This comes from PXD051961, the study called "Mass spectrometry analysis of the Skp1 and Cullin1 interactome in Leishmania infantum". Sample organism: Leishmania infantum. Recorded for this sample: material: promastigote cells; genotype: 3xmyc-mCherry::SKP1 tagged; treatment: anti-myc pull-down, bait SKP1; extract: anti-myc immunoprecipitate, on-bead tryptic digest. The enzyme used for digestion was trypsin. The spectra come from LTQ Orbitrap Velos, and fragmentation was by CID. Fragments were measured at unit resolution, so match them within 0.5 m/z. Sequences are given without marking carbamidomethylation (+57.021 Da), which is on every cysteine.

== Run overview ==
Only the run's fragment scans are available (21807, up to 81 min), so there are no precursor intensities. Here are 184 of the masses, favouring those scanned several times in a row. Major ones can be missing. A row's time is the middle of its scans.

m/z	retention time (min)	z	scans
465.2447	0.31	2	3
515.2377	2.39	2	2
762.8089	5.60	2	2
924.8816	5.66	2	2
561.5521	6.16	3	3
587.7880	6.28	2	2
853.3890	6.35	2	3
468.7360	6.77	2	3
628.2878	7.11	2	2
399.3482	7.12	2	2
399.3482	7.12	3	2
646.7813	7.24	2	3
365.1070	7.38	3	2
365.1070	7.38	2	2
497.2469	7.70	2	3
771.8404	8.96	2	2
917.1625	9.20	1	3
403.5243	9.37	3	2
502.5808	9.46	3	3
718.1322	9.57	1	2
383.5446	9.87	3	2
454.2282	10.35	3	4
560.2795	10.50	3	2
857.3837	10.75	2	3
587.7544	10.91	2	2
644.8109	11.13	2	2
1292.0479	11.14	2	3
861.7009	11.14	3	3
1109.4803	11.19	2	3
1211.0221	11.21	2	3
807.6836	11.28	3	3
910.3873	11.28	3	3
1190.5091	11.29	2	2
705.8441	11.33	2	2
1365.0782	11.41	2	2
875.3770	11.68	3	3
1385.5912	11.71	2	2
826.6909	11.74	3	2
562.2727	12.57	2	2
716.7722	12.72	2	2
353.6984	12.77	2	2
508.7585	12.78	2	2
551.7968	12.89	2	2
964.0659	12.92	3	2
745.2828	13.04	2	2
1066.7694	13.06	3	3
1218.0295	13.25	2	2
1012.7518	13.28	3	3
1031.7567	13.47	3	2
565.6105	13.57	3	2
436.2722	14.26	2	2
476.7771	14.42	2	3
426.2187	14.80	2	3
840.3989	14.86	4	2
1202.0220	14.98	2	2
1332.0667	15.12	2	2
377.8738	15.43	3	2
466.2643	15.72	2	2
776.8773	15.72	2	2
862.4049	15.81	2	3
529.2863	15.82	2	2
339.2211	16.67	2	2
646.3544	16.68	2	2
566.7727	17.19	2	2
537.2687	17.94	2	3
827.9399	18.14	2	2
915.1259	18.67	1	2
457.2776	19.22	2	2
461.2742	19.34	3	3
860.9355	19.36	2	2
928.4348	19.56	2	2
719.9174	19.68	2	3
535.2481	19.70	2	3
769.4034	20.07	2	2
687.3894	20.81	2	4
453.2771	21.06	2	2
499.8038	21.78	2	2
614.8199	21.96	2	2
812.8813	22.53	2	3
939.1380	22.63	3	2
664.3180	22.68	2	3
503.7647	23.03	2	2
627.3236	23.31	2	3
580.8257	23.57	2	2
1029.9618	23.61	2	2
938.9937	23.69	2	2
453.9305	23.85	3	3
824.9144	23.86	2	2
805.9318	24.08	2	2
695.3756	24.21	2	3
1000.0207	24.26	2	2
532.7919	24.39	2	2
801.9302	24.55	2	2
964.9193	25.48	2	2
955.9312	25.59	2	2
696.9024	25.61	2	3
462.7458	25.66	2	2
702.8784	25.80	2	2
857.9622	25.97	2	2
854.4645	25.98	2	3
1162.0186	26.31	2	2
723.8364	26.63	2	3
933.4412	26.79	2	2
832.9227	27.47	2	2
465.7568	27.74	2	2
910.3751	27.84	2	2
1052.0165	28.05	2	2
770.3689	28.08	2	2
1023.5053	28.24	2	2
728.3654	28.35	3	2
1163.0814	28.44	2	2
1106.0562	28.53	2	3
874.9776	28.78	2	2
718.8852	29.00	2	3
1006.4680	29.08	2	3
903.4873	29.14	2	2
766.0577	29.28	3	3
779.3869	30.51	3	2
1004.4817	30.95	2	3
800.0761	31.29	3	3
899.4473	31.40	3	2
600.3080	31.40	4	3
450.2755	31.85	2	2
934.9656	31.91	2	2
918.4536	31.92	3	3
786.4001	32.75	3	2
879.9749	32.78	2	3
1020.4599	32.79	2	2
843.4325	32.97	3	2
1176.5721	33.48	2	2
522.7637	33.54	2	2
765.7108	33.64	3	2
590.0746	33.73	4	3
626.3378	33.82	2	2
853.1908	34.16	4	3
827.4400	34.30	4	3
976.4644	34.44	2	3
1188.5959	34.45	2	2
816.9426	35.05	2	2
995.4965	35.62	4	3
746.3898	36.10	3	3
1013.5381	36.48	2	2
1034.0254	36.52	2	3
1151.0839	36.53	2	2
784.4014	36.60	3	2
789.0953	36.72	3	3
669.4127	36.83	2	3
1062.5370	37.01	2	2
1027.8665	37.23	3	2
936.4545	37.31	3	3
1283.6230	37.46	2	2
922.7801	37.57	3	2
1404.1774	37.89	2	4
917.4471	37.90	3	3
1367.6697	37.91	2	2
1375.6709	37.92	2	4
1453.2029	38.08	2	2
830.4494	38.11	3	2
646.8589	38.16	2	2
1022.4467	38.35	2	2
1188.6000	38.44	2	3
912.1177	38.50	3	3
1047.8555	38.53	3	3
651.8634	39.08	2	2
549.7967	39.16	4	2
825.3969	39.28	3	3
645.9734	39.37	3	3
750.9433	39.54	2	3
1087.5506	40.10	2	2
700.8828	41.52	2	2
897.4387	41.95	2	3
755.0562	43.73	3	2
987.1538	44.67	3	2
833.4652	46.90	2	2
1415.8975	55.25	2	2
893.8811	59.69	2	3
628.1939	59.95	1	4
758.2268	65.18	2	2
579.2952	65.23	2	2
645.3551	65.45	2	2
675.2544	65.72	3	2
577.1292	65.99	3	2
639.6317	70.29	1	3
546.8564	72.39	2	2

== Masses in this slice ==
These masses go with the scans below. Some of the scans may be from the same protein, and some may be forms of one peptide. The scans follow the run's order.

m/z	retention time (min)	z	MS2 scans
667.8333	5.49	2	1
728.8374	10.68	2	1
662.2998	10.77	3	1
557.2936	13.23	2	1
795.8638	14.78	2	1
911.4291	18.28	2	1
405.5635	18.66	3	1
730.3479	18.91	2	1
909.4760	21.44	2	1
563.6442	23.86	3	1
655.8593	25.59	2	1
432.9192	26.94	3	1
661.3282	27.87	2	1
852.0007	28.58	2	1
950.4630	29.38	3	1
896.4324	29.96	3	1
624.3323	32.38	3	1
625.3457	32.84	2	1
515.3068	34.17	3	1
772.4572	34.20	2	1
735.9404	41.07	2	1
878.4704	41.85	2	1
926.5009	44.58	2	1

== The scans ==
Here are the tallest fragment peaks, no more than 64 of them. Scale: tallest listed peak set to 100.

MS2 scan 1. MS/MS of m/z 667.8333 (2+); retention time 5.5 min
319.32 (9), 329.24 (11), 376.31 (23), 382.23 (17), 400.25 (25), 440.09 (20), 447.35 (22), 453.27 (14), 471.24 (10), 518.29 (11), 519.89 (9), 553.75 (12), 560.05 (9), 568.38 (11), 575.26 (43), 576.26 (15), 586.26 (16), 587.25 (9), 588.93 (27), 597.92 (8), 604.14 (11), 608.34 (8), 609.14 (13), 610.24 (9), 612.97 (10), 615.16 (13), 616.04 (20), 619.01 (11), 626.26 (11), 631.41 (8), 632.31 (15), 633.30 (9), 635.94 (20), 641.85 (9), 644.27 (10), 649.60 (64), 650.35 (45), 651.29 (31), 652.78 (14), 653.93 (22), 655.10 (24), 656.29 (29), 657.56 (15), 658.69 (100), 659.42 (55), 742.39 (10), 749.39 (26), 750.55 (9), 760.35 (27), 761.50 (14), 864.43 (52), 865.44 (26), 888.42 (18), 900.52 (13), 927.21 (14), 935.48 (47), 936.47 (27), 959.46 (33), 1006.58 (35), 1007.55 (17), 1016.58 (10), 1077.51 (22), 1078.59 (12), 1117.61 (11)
Annotation: y3 319.32, y4 376.31, y5 447.35, y6 518.29, y7 575.26, y9 749.39, y10 864.43, y11 935.48, y12 1006.58, y13 1077.51, y14^2 588.93, b4 329.24, b5 400.25, b6 471.24, b7 586.26, b9 760.35, b11 888.42, b12 959.46, b13 1016.58, b14 1117.61, b5-H2O 382.23, b6-H2O 453.27, b7-H2O 568.38, b9-H2O 742.39, prec-H2O^2 658.69, y7+i 576.26, y9+i 750.55, b9+i 761.50, y10+i 865.44, y11+i 936.47, y12+i 1007.55, y13+i 1078.59
Suggested sequence: SAVAAADSSGAAGTAK
Match confidence: near certain, 99%

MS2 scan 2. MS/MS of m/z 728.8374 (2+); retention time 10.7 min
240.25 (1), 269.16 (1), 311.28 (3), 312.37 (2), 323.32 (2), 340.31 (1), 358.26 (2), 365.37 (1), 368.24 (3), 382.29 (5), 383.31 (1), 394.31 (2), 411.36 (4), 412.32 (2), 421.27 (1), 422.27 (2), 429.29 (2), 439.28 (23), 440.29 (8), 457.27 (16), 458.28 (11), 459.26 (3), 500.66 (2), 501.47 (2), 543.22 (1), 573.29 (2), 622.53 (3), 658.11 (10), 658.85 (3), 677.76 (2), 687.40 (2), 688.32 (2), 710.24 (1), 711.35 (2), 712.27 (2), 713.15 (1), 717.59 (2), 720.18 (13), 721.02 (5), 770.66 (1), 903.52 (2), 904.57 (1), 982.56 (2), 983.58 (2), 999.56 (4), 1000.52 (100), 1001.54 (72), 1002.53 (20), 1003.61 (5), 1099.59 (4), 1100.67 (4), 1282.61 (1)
Annotation: y4 458.28, y5 573.29, y6 687.40, y8 903.52, y9 1000.52, y10 1099.59, y12^2 622.53, y13^2 658.11, b6 457.27, b11 999.56, b14 1282.61, b6-H2O 439.28, prec-H2O^2 720.18, y4+i 459.26, y8+i 904.57, y9+i 1001.54
Suggested sequence: AAAGSVPSENDPADR
Match confidence: near certain, 99%

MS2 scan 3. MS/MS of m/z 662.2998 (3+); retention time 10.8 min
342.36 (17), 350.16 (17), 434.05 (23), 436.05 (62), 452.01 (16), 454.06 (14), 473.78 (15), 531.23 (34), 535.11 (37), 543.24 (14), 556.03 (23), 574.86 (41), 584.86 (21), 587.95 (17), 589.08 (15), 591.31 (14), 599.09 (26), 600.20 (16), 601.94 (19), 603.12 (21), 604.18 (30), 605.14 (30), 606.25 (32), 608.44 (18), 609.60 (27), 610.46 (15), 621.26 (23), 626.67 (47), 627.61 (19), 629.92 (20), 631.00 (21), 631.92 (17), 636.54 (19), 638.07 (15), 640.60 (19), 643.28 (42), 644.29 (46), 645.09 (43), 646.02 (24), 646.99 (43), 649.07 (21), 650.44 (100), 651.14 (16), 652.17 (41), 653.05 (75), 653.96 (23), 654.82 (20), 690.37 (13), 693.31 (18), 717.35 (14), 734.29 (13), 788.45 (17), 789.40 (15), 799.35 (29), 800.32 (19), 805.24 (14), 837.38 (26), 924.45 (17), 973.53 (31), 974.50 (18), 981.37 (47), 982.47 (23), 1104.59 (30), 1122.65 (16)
Annotation: y5 606.25, y8 837.38, y9 924.45, b5 543.24, b8 799.35, b9^2 473.78, b10^2 531.23, b11^2 574.86, b12^2 603.12, b13^2 646.99, b14^2 690.37, y6 or y13^2 693.31, b8+i 800.32
Suggested sequence: DREAAGAQFDSGSSQTTEK
Match confidence: near certain, 99%

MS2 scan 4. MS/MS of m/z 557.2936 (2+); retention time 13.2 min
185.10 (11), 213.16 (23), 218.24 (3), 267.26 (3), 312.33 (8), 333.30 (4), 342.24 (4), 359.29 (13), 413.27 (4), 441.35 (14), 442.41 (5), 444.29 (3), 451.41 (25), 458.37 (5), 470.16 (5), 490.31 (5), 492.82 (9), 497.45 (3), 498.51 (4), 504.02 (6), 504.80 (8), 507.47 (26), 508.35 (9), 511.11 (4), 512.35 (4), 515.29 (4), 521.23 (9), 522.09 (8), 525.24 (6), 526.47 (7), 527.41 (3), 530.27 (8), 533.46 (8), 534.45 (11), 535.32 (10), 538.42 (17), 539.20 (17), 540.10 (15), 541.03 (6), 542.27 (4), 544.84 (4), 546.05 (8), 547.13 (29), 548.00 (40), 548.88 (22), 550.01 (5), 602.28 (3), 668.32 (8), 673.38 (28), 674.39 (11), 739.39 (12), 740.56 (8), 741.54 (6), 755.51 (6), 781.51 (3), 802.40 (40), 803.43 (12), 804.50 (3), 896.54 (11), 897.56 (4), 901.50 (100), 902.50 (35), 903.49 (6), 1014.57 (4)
Annotation: y2 218.24, y3 333.30, y6 673.38, y7 802.40, y8 901.50, y8^2 451.41, y9 1014.57, b2 213.16, b3 312.33, b4 441.35, b7 781.51, b8 896.54, y4-H2O 444.29, b5-NH3 538.42, a2 185.10, a4 413.27, prec-H2O^2 548.00, b4+i 442.41, y6+i 674.39, y7+i 803.43, b8+i 897.56, y8+i 902.50
Suggested sequence: VLVENPEDAK
Match confidence: near certain, 99%

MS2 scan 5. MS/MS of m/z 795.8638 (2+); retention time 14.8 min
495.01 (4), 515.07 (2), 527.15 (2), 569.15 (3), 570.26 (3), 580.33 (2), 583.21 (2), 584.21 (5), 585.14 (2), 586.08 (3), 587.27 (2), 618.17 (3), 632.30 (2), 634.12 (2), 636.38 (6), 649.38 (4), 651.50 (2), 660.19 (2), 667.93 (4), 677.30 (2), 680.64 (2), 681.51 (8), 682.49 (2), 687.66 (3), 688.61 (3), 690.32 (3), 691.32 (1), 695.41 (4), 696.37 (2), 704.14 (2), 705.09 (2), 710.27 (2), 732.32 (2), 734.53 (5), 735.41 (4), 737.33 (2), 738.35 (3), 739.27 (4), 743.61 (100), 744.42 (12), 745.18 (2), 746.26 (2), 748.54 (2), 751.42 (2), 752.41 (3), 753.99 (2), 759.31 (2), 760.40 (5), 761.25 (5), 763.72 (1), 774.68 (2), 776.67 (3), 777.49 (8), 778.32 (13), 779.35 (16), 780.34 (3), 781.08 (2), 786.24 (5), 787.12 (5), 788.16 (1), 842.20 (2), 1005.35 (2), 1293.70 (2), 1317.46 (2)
Annotation: y5 636.38, b8 743.61, b8+i 744.42
Suggested sequence: NPSSGNEGLVSCDVR
Match confidence: very likely, 85%
Other possibilities: something else (long shot, 15%)

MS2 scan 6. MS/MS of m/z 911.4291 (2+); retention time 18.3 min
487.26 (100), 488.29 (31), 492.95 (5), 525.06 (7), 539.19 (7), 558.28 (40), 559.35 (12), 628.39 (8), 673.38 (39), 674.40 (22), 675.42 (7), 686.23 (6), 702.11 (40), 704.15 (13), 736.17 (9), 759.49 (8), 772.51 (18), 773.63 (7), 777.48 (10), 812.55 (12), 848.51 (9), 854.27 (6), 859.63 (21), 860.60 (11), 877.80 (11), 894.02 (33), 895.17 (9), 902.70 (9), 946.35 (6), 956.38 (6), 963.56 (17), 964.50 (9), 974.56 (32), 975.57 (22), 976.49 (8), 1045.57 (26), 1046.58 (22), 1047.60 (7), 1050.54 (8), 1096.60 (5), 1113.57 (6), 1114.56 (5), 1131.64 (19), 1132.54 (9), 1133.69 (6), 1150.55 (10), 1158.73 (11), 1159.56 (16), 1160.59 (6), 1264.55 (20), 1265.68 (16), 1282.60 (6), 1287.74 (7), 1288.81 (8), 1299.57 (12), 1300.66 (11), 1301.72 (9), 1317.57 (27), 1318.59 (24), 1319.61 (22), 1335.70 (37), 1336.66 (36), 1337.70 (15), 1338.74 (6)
Annotation: y4 487.26, y5 558.28, y6 673.38, y7 772.51, y8 859.63, y9 974.56, y10 1045.57, y11 1158.73, y12 1287.74, b8 777.48, b9 848.51, b10 963.56, b11 1050.54, b13 1264.55, b14 1335.70, b8-H2O 759.49, b12-H2O 1131.64, b14-H2O 1317.57, prec-H2O^2 902.70, y4+i 488.29, y5+i 559.35, y6+i 674.40, y7+i 773.63, y8+i 860.60, b10+i 964.50, y9+i 975.57, b12-H2O+i 1132.54, b13+i 1265.68, b14-H2O+i 1318.59, b14+i 1336.66
Suggested sequence: STSSTAELADSVDAPQSR
Match confidence: near certain, 99%

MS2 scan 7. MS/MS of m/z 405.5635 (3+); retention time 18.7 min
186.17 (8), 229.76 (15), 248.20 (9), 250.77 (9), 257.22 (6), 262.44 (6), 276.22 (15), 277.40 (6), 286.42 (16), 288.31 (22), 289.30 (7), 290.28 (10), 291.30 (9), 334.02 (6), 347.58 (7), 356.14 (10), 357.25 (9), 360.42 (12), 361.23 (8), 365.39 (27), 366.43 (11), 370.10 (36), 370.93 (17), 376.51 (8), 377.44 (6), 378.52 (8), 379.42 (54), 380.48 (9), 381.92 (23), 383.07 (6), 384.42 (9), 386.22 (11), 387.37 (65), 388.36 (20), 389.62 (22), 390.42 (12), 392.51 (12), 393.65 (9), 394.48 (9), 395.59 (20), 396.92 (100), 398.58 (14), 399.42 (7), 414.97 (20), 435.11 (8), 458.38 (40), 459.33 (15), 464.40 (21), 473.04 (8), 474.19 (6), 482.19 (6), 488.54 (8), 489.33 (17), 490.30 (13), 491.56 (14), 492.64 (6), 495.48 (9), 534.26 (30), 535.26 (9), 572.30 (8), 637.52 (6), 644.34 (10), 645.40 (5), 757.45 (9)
Annotation: y2 288.31, y3 387.37, y4 458.38, y5^2 286.42, b2 186.17, b3 257.22, b4 386.22, b6 644.34, b7 757.45, b7^2 379.42, b8^2 414.97, b9^2 464.40, y3+i 388.36, y4+i 459.33
Suggested sequence: GKAEEELAVLR
Match confidence: near certain, 99%

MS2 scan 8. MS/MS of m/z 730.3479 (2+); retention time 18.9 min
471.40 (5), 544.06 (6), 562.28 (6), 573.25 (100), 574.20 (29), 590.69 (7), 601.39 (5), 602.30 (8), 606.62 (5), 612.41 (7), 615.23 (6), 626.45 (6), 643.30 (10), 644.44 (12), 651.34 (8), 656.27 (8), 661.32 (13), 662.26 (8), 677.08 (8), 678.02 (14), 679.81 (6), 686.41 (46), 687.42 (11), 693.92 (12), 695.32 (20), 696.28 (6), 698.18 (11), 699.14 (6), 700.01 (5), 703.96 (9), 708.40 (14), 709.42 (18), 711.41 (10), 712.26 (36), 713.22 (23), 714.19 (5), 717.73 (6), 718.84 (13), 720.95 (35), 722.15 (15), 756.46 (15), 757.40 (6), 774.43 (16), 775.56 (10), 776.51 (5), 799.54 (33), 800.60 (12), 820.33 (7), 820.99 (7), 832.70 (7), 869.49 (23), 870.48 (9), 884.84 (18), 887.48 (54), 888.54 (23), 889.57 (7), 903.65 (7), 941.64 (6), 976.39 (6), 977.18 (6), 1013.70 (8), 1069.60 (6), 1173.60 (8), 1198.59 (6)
Annotation: y5 573.25, y6 686.41, y7 799.54, y9 1013.70, y10 1173.60, y12^2 651.34, b6 562.28, b7 661.32, b8 774.43, b9 887.48, b7-H2O 643.30, b8-H2O 756.46, b9-H2O 869.49, prec-H2O^2 720.95, y5+i 574.20, y6+i 687.42, b8-H2O+i 757.40, b8+i 775.56, y7+i 800.60, b9-H2O+i 870.48, b9+i 888.54
Suggested sequence: SAGACDVIIPADDR
Match confidence: near certain, 99%

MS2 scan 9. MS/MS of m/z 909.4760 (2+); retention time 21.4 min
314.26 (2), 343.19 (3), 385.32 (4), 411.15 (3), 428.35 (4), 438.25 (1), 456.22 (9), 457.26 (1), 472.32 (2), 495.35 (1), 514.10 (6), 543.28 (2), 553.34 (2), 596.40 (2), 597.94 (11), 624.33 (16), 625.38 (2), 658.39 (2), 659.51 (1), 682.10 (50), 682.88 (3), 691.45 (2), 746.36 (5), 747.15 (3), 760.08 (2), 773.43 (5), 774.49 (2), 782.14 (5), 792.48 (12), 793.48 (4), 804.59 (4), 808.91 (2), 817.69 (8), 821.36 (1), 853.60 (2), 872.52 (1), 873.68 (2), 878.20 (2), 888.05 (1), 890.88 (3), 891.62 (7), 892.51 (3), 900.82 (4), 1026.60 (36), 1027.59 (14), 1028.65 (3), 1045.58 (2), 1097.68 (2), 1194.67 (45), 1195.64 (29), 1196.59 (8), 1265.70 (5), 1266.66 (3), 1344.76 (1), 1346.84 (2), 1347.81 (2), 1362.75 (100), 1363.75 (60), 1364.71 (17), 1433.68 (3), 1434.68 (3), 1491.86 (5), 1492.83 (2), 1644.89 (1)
Annotation: y3 385.32, y4 472.32, y5 543.28, y6 658.39, y7 773.43, y8 872.52, y10 1026.60, y12 1194.67, y12^2 597.94, y13 1265.70, y14 1362.75, y14^2 682.10, y15 1491.86, y15^2 746.36, y16^2 782.14, y17^2 817.69, b5 456.22, b6 553.34, b7 624.33, b9 792.48, b12 1045.58, b16 1433.68, y14-H2O 1344.76, b5-H2O 438.25, a5 428.35, a7 596.40, b5+i 457.26, b7+i 625.38, b9+i 793.48, y12+i 1195.64, y13+i 1266.66, y14+i 1363.75, b16+i 1434.68, y15+i 1492.83
Suggested sequence: IAAAEPAPAPGVDDASPLR
Match confidence: near certain, 99%

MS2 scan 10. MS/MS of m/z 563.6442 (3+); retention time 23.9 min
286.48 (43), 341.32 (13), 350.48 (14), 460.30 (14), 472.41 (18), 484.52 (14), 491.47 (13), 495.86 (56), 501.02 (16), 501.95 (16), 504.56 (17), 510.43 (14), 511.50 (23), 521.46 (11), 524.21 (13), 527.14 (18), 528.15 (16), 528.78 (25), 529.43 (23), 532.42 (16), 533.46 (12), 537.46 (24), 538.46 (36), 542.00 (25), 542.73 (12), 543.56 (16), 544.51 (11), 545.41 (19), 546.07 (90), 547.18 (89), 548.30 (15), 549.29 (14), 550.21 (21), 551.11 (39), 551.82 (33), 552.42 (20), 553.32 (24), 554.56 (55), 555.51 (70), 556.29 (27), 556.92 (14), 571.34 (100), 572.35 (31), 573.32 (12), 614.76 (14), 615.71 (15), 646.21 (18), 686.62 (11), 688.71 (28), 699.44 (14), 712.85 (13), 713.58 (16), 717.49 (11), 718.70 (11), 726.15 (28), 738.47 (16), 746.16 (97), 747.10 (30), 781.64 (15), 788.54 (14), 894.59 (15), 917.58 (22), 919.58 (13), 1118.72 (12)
Annotation: y5 571.34, y5^2 286.48, y6 699.44, y10^2 538.46, y13^2 712.85, b8 919.58, b8^2 460.30, b9^2 495.86, b10 1118.72, y5-H2O 553.32, y5+i 572.35
Suggested sequence: YTLVHYAAAQPSVLR
Match confidence: very likely, 85%
Other possibilities: something else (long shot, 15%)

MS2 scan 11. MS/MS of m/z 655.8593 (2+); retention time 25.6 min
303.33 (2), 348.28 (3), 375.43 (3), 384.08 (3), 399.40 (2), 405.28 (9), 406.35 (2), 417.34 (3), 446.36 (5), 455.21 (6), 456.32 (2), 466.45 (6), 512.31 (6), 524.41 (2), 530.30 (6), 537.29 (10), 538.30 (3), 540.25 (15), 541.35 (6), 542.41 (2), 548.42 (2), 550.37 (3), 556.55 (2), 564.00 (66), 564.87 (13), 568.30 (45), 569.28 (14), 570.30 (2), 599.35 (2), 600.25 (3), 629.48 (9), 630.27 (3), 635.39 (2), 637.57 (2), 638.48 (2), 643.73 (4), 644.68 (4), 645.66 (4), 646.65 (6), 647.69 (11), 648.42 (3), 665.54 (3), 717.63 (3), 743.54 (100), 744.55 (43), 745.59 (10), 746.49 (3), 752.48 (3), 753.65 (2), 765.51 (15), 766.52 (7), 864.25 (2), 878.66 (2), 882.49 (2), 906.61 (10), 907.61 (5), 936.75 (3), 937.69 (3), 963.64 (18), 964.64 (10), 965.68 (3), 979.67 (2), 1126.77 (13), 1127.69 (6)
Annotation: y3 375.43, y4 446.36, y7 743.54, y8 906.61, y9 963.64, y10 1126.77, y10^2 564.00, b3 348.28, b4 405.28, b5 568.30, b6 665.54, b7 752.48, y6-NH3 629.48, b5-H2O 550.37, a5 540.25, b4+i 406.35, b5+i 569.28, y7+i 744.55, y8+i 907.61, y9+i 964.64, y10+i 1127.69
Suggested sequence: IAYGYPSLATVR
Match confidence: near certain, 99%

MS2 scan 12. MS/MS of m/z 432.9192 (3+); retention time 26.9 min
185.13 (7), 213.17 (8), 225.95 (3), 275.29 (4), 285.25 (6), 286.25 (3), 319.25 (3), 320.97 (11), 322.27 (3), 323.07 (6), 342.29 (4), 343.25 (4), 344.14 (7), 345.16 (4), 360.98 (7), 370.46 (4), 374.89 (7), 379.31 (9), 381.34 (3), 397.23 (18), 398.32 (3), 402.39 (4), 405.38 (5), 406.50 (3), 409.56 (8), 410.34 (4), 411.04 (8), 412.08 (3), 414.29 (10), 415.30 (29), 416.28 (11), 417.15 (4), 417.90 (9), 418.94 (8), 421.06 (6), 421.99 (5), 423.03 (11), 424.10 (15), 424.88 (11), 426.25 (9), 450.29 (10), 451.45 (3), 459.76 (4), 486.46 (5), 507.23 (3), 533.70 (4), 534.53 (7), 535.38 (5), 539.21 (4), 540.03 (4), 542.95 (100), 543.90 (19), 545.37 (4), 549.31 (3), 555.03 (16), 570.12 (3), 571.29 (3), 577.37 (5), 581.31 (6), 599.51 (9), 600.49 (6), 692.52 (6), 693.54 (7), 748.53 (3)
Annotation: y2 322.27, y3 379.31, y4 450.29, y5 549.31, y10^2 542.95, y11^2 599.51, b2 213.17, b7 748.53, b8^2 424.10, b8-H2O^2 415.30, y4+i 451.45
Suggested sequence: VLLDHGLVAGFR
Match confidence: near certain, 98%

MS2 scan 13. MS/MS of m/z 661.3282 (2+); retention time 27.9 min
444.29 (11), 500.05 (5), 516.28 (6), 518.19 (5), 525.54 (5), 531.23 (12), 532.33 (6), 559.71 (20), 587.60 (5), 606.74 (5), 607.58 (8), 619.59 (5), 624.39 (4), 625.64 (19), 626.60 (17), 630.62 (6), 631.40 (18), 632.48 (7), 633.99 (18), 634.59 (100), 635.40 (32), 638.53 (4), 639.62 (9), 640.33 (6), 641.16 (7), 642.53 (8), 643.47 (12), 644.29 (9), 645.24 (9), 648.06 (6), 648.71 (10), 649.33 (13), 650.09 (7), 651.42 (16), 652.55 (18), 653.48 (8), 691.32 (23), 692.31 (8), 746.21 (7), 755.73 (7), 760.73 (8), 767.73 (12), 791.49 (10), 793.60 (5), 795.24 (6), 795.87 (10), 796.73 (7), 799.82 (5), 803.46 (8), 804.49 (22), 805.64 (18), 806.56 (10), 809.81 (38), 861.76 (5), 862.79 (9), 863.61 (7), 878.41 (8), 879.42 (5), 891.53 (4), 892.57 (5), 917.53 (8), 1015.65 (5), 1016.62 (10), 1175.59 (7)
Annotation: y4 444.29, y5 531.23, y6 691.32, y7 804.49, y8 917.53, b5 518.19, b6 631.40, b7 791.49, b8 878.41, b11 1175.59, prec-H2O^2 652.55, y5+i 532.33, b6+i 632.48, y6+i 692.31, b8+i 879.42
Suggested sequence: GFAELLCSPEAK
Match confidence: near certain, 99%

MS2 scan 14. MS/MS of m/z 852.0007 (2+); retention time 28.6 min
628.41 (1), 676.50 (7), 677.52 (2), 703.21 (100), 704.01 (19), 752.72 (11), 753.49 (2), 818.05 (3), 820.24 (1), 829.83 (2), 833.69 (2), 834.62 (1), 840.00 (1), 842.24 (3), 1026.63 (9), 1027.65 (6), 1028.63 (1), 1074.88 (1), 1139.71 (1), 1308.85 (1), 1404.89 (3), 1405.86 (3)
Annotation: y6 628.41, y10 1026.63, y14 1404.89, y14^2 703.21, y15^2 752.72, b7 676.50, b7+i 677.52, y10+i 1027.65, y14+i 1405.86
Suggested sequence: VVVPPALPLSTPATSPR at M+1
Match confidence: very likely, 90%

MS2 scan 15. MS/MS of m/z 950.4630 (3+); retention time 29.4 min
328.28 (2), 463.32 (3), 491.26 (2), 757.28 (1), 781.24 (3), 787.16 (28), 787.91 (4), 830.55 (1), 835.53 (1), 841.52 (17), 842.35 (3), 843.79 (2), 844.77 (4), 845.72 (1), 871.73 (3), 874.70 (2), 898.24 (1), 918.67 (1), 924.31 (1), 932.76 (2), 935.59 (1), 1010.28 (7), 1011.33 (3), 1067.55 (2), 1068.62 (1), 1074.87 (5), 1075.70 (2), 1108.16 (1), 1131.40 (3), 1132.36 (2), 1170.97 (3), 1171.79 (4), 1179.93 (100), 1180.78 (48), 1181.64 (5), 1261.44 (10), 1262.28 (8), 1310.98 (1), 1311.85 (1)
Annotation: y18^2 871.73, y20^2 1010.28, y21^2 1074.87, y22^2 1131.40, y23^2 1179.93, y23^3 787.16, y24^2 1261.44, y24^3 841.52, y23-H2O^2 1170.97
Suggested sequence: LDVYPLENYTQTSVDVSN[Deamidated]GHAGVAGNK
Match confidence: toss-up, 50%
Other possibilities: LDVYPLEN[Deamidated]YTQTSVDVSNGHAGVAGNK (long shot, 15%); LDVYPLENYTQ[Deamidated]TSVDVSNGHAGVAGNK (long shot, 10%); LDVYPLENYTQTSVDVSNGHAGVAGN[Deamidated]K (long shot, 5%); something else (long shot, 20%)
Too few site-determining ions to place the modification firmly.

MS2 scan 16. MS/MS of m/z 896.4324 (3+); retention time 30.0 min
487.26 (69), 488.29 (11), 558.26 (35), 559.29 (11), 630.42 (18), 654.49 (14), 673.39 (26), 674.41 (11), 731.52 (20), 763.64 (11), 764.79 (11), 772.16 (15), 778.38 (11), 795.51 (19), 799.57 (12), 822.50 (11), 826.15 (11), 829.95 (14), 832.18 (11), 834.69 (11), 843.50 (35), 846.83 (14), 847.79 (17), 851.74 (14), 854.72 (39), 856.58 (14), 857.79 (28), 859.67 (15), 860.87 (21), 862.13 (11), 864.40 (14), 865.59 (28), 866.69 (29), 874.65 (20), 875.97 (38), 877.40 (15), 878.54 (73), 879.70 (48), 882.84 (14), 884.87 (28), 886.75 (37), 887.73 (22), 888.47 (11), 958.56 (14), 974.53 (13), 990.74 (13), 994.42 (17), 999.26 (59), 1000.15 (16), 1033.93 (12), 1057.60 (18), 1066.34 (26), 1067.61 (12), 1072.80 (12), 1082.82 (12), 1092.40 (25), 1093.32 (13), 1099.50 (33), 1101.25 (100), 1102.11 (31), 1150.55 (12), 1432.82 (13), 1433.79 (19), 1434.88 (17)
Against scan 6, the neutral mass is about 865.43 Da heavier. Shared peaks include scan 6's y4, y5, y6 and y9.
Annotation: y4 487.26, y5 558.26, y6 673.39, y9 974.53, b8 795.51, b9 866.69, b18^2 857.79, b20^2 958.56, b23^2 1101.25, b8-NH3 778.38, b21-H2O^2 999.26, y8 or y17-NH3^2 859.67, y4+i 488.29, y5+i 559.29, y6+i 674.41
Suggested sequence: QVAAWPAAASTSSTAELADSVDAPQSR
Match confidence: very likely, 90%

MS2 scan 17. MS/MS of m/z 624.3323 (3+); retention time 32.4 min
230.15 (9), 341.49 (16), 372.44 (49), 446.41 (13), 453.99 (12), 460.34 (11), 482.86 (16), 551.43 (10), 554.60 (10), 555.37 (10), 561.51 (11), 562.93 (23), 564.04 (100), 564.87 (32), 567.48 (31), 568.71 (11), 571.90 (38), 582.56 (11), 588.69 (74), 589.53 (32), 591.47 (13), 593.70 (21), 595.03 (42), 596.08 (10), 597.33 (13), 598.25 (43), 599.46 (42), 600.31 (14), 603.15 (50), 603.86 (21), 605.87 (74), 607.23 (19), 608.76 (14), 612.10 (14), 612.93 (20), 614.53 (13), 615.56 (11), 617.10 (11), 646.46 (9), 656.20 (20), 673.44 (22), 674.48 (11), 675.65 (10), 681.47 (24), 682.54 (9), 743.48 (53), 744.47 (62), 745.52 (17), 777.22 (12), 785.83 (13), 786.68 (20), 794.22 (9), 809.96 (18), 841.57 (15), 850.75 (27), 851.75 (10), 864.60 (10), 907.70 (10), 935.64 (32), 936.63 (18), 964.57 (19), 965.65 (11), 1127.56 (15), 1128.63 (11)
Annotation: y4 446.41, y6 646.46, y7 743.48, y7^2 372.44, y8^2 453.99, y10^2 564.04, y15^2 850.75, b6 673.44, b7 744.47, b8 907.70, b9 964.57, b10 1127.56, b11^2 612.93, y12^2 or b12^2 656.20, b6+i 674.48, b7+i 745.52, b9+i 965.65, b10+i 1128.63
Suggested sequence: AVEPYIAYGYPSLATVR at M+1
Match confidence: near certain, 99%

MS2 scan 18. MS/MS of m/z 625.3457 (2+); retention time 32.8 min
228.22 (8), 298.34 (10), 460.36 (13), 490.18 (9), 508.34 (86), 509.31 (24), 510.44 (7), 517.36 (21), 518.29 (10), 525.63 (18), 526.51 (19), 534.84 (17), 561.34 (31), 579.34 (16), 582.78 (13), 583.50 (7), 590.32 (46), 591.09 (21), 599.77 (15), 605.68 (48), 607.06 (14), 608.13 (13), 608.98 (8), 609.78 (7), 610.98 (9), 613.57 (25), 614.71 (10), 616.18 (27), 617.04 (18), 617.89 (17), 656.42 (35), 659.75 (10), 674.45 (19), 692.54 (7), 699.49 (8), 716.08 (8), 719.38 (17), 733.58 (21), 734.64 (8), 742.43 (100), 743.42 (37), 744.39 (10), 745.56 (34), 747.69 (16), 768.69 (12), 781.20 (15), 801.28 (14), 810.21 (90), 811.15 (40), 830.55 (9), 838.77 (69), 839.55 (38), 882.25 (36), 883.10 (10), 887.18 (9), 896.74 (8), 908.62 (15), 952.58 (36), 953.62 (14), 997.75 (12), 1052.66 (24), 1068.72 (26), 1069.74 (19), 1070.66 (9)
Annotation: y4 517.36, y6 742.43, y8 952.58, b3 298.34, b5 508.34, b7 733.58, b8 896.74, b9 997.75, b10 1068.72, b5+i 509.31, b7+i 734.64, y6+i 743.42, y8+i 953.62, b10+i 1069.74
Suggested sequence: LLAPLPQYTAY
Match confidence: near certain, 99%

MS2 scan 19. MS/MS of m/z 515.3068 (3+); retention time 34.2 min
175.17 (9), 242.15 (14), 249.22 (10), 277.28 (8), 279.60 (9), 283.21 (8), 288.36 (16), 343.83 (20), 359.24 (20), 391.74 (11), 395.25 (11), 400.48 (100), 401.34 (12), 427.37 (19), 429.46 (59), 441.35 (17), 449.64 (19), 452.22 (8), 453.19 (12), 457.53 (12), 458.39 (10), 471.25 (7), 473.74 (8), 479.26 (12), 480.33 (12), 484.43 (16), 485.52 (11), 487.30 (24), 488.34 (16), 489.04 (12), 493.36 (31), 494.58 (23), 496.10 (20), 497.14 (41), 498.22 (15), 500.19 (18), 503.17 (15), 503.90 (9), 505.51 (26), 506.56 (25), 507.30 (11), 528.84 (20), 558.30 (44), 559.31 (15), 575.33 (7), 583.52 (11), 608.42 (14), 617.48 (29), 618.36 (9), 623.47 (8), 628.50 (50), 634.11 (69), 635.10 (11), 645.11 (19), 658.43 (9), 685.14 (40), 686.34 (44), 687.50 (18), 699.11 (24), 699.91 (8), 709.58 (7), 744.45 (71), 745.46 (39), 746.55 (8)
Annotation: y1 175.17, y3 359.24, y4 487.30, y5 558.30, y6 686.34, y6^2 343.83, y7^2 400.48, y11^2 583.52, y12^2 634.11, b7 744.45, b8^2 429.46, b9^2 493.36, b10^2 528.84, b12^2 628.50, b13^2 685.14, y5+i 559.31, y6+i 687.50, b7+i 745.46
Suggested sequence: YITPVAVLQAQALR at M+1
Match confidence: near certain, 99%

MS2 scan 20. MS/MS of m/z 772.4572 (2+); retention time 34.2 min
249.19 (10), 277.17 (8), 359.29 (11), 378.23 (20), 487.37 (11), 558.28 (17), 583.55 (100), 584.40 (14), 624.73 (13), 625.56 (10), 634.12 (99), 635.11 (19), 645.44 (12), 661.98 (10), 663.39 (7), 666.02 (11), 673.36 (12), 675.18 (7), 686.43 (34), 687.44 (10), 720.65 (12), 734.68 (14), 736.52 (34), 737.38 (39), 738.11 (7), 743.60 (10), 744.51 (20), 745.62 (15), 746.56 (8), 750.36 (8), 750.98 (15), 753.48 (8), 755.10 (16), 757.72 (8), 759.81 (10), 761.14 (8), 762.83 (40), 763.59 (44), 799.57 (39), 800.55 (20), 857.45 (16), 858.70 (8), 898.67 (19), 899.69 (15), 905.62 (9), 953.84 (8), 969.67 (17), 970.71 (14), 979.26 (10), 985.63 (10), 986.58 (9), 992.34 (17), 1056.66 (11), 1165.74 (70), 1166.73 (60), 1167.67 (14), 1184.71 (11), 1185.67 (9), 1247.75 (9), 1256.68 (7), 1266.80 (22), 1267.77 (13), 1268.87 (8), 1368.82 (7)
Annotation: y3 359.29, y4 487.37, y5 558.28, y6 686.43, y7 799.57, y8 898.67, y9 969.67, y11 1165.74, y11^2 583.55, y12 1266.80, y12^2 634.12, b2 277.17, b3 378.23, b6 645.44, b7 744.51, b8 857.45, b9 985.63, b10 1056.66, b11 1184.71, b13 1368.82, a2 249.19, prec-H2O^2 762.83, y6+i 687.44, y7+i 800.55, y11+i 1166.73, b11+i 1185.67, y12+i 1267.77
Suggested sequence: YITPVAVLQAQALR at M+1
Match confidence: near certain, 99%

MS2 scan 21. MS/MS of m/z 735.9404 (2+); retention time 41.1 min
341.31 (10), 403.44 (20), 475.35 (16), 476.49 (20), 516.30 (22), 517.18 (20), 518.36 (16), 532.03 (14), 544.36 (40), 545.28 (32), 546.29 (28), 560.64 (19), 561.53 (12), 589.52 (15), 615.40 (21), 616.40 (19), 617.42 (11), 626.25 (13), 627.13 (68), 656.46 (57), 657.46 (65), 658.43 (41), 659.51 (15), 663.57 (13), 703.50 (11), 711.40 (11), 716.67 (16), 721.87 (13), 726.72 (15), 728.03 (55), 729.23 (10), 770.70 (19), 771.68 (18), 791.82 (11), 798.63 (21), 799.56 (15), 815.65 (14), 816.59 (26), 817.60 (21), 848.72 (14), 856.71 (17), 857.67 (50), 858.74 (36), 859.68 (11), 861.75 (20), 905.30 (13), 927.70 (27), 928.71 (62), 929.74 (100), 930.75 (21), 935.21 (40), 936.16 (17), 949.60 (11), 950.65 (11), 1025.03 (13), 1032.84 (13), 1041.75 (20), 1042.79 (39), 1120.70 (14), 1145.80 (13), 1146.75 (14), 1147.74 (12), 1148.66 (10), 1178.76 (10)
Annotation: -
Suggested sequence: no reliable match

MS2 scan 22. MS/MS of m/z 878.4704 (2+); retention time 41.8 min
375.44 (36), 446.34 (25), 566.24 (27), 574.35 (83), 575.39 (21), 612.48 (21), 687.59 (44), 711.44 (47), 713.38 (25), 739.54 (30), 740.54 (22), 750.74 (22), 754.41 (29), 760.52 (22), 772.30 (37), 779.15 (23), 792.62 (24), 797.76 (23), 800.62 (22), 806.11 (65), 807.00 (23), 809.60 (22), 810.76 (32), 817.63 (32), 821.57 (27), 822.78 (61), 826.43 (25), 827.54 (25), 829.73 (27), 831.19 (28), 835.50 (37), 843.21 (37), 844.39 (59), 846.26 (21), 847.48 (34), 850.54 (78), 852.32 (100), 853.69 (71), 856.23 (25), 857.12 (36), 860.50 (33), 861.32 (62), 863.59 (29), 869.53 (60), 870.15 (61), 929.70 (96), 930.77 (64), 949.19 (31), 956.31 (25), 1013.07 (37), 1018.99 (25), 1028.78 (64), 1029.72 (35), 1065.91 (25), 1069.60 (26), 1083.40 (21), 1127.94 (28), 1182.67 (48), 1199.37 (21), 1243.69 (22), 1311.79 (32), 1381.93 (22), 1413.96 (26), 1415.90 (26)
Annotation: y3 375.44, y4 446.34, y5 574.35, y6 687.59, y7 800.62, y8 929.70, y9 1028.78, y10 1127.94, y13 1413.96, y14^2 772.30, y15^2 821.57, b10 1069.60, b11 1182.67, b13 1381.93, b6-NH3 612.48, b7-NH3 711.44, b8-H2O 809.60, prec-H2O^2 869.53, y5+i 575.39, y8+i 930.77, y9+i 1029.72
Suggested sequence: NVEGNDVVELLQASLR
Match confidence: near certain, 99%

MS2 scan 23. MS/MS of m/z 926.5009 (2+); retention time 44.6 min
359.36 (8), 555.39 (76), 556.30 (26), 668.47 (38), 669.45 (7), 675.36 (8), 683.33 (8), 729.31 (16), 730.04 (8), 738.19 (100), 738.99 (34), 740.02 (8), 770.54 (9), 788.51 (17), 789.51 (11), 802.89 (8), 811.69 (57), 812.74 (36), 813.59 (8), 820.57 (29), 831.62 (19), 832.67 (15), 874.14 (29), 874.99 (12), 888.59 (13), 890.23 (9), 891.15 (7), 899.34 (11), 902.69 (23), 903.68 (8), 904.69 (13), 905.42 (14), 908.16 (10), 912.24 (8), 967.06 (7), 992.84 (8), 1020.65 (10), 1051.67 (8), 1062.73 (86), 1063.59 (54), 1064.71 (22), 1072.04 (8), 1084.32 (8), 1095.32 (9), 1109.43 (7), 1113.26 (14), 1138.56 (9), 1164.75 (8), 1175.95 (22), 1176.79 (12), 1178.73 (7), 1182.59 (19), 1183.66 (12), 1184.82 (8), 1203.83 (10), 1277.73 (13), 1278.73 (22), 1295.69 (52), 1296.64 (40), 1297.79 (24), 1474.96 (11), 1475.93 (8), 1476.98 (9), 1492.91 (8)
Annotation: y3 359.36, y5 555.39, y6 668.47, y7 831.62, y8 902.69, y9 1062.73, y10 1175.95, y13 1474.96, y13^2 738.19, y14^2 811.69, b6 675.36, b7 788.51, b10 1182.59, b11 1295.69, b7-H2O 770.54, b10-H2O 1164.75, b11-H2O 1277.73, y6+i 669.45, b7+i 789.51, y8+i 903.68, y9+i 1063.59, y10+i 1176.79, b10+i 1183.66, b11+i 1296.64, y13+i 1475.93
Suggested sequence: LDFPTTLCAYLPVAIR at M+2
Match confidence: near certain, 99%

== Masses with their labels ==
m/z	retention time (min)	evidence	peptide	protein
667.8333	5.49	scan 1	SAVAAADSSGAAGTAK	Ankyrin_repeats_(Many_copies)/Ankyrin_repeats_(3_ copies)/Ankyrin_repeat_-_putative (A0A6L0WLY3)
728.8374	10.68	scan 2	AAAGSVPSENDPADR	Tetratricopeptide_repeat_-_putative (A0A6L0XCD5)
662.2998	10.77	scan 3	DREAAGAQFDSGSSQTTEK	Hypothetical_protein_-_conserved (A0A6L0XGJ7)
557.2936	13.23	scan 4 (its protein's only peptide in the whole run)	VLVENPEDAK	Putative 40S ribosomal protein L14 (A4I011) (rests on one peptide)
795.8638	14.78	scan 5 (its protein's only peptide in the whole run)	NPSSGNEGLVSCDVR	Hypothetical_protein_-_conserved (A0A6L0XJ87) (rests on one peptide)
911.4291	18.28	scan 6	STSSTAELADSVDAPQSR	Cupin-like_domain/JmjC_domain_-_hydroxylase_-_putative (A0A6L0XHL7)
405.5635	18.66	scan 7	GKAEEELAVLR	Tetratricopeptide_repeat_-_putative (A0A6L0XCD5)
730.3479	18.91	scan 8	SAGACDVIIPADDR	Trifunctional_enzyme_alpha_subunit_-_mitochondrial_precursor-like_protein (A0A6L0XL90)
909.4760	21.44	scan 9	IAAAEPAPAPGVDDASPLR	Tetratricopeptide_repeat_-_putative (A0A6L0XCD5)
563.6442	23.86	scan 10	YTLVHYAAAQPSVLR	Ankyrin_repeats_(Many_copies)/Ankyrin_repeats_(3_ copies)/Ankyrin_repeat_-_putative (A0A6L0WLY3)
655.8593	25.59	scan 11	IAYGYPSLATVR	Putative 60S ribosomal protein L7 (A4I1V4)
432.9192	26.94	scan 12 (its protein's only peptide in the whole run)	VLLDHGLVAGFR	Ribosomal_protein_S8_-_putative (A0A6L0X6H7) (rests on one peptide)
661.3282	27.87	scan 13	GFAELLCSPEAK	Trifunctional_enzyme_alpha_subunit_-_mitochondrial_precursor-like_protein (A0A6L0XL90)
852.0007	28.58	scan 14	VVVPPALPLSTPATSPR at M+1	Hypothetical_protein_-_conserved (A0A6L0XVN2)
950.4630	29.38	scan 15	LDVYPLENYTQTSVDVSN[Deamidated]GHAGVAGNK (site uncertain)	Cleavage and polyadenylation specificity factor subunit 5 (A0A6L0XRY9)
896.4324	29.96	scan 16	QVAAWPAAASTSSTAELADSVDAPQSR	Cupin-like_domain/JmjC_domain_-_hydroxylase_-_putative (A0A6L0XHL7)
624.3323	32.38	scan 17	AVEPYIAYGYPSLATVR at M+1	Putative 60S ribosomal protein L7 (A4I1V4)
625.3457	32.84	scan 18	LLAPLPQYTAY	Tetratricopeptide_repeat_-_putative (A0A6L0XCD5)
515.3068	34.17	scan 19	YITPVAVLQAQALR at M+1	Hypothetical_protein_-_conserved (A0A6L0XWU9)
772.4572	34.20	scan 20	YITPVAVLQAQALR at M+1	Hypothetical_protein_-_conserved (A0A6L0XWU9)
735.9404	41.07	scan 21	unknown	-
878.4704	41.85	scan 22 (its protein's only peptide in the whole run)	NVEGNDVVELLQASLR	Phosphotransferase (A0A6L0XDS7) (rests on one peptide)
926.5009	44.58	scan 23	LDFPTTLCAYLPVAIR at M+2	Hypothetical_protein_-_conserved (A0A6L0XWU9)

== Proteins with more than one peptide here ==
- Scans 1 and 10: 2 peptides of Ankyrin_repeats_(Many_copies)/Ankyrin_repeats_(3_ copies)/Ankyrin_repeat_-_putative (LINF_050011500, A0A6L0WLY3). These scans cover residues 612-626 and 1742-1757 of its 1914 residues.
- Scans 2, 7, 9 and 18: 4 peptides of Tetratricopeptide_repeat_-_putative (LINF_210010900, A0A6L0XCD5). These scans cover residues 144-173, 377-391 and 1141-1151 of its 1154 residues.
- Scans 6 and 16: 2 peptides of Cupin-like_domain/JmjC_domain_-_hydroxylase_-_putative (LINF_270019900, A0A6L0XHL7). These scans cover residues 229-255 of its 600 residues.
- Scans 8 and 13: 2 peptides of Trifunctional_enzyme_alpha_subunit_-_mitochondrial_precursor-like_protein (LINF_260020500, A0A6L0XL90). These scans cover residues 161-174 and 267-278 of its 726 residues.
- Scans 11 and 17: 2 peptides of Putative 60S ribosomal protein L7 (LINJ_26_0150, A4I1V4). These scans cover residues 158-174 of its 271 residues.
- Scans 19, 20 and 23: 2 peptides of Hypothetical_protein_-_conserved (LINF_320019600, A0A6L0XWU9). These scans cover residues 283-298 and 401-414 of its 750 residues.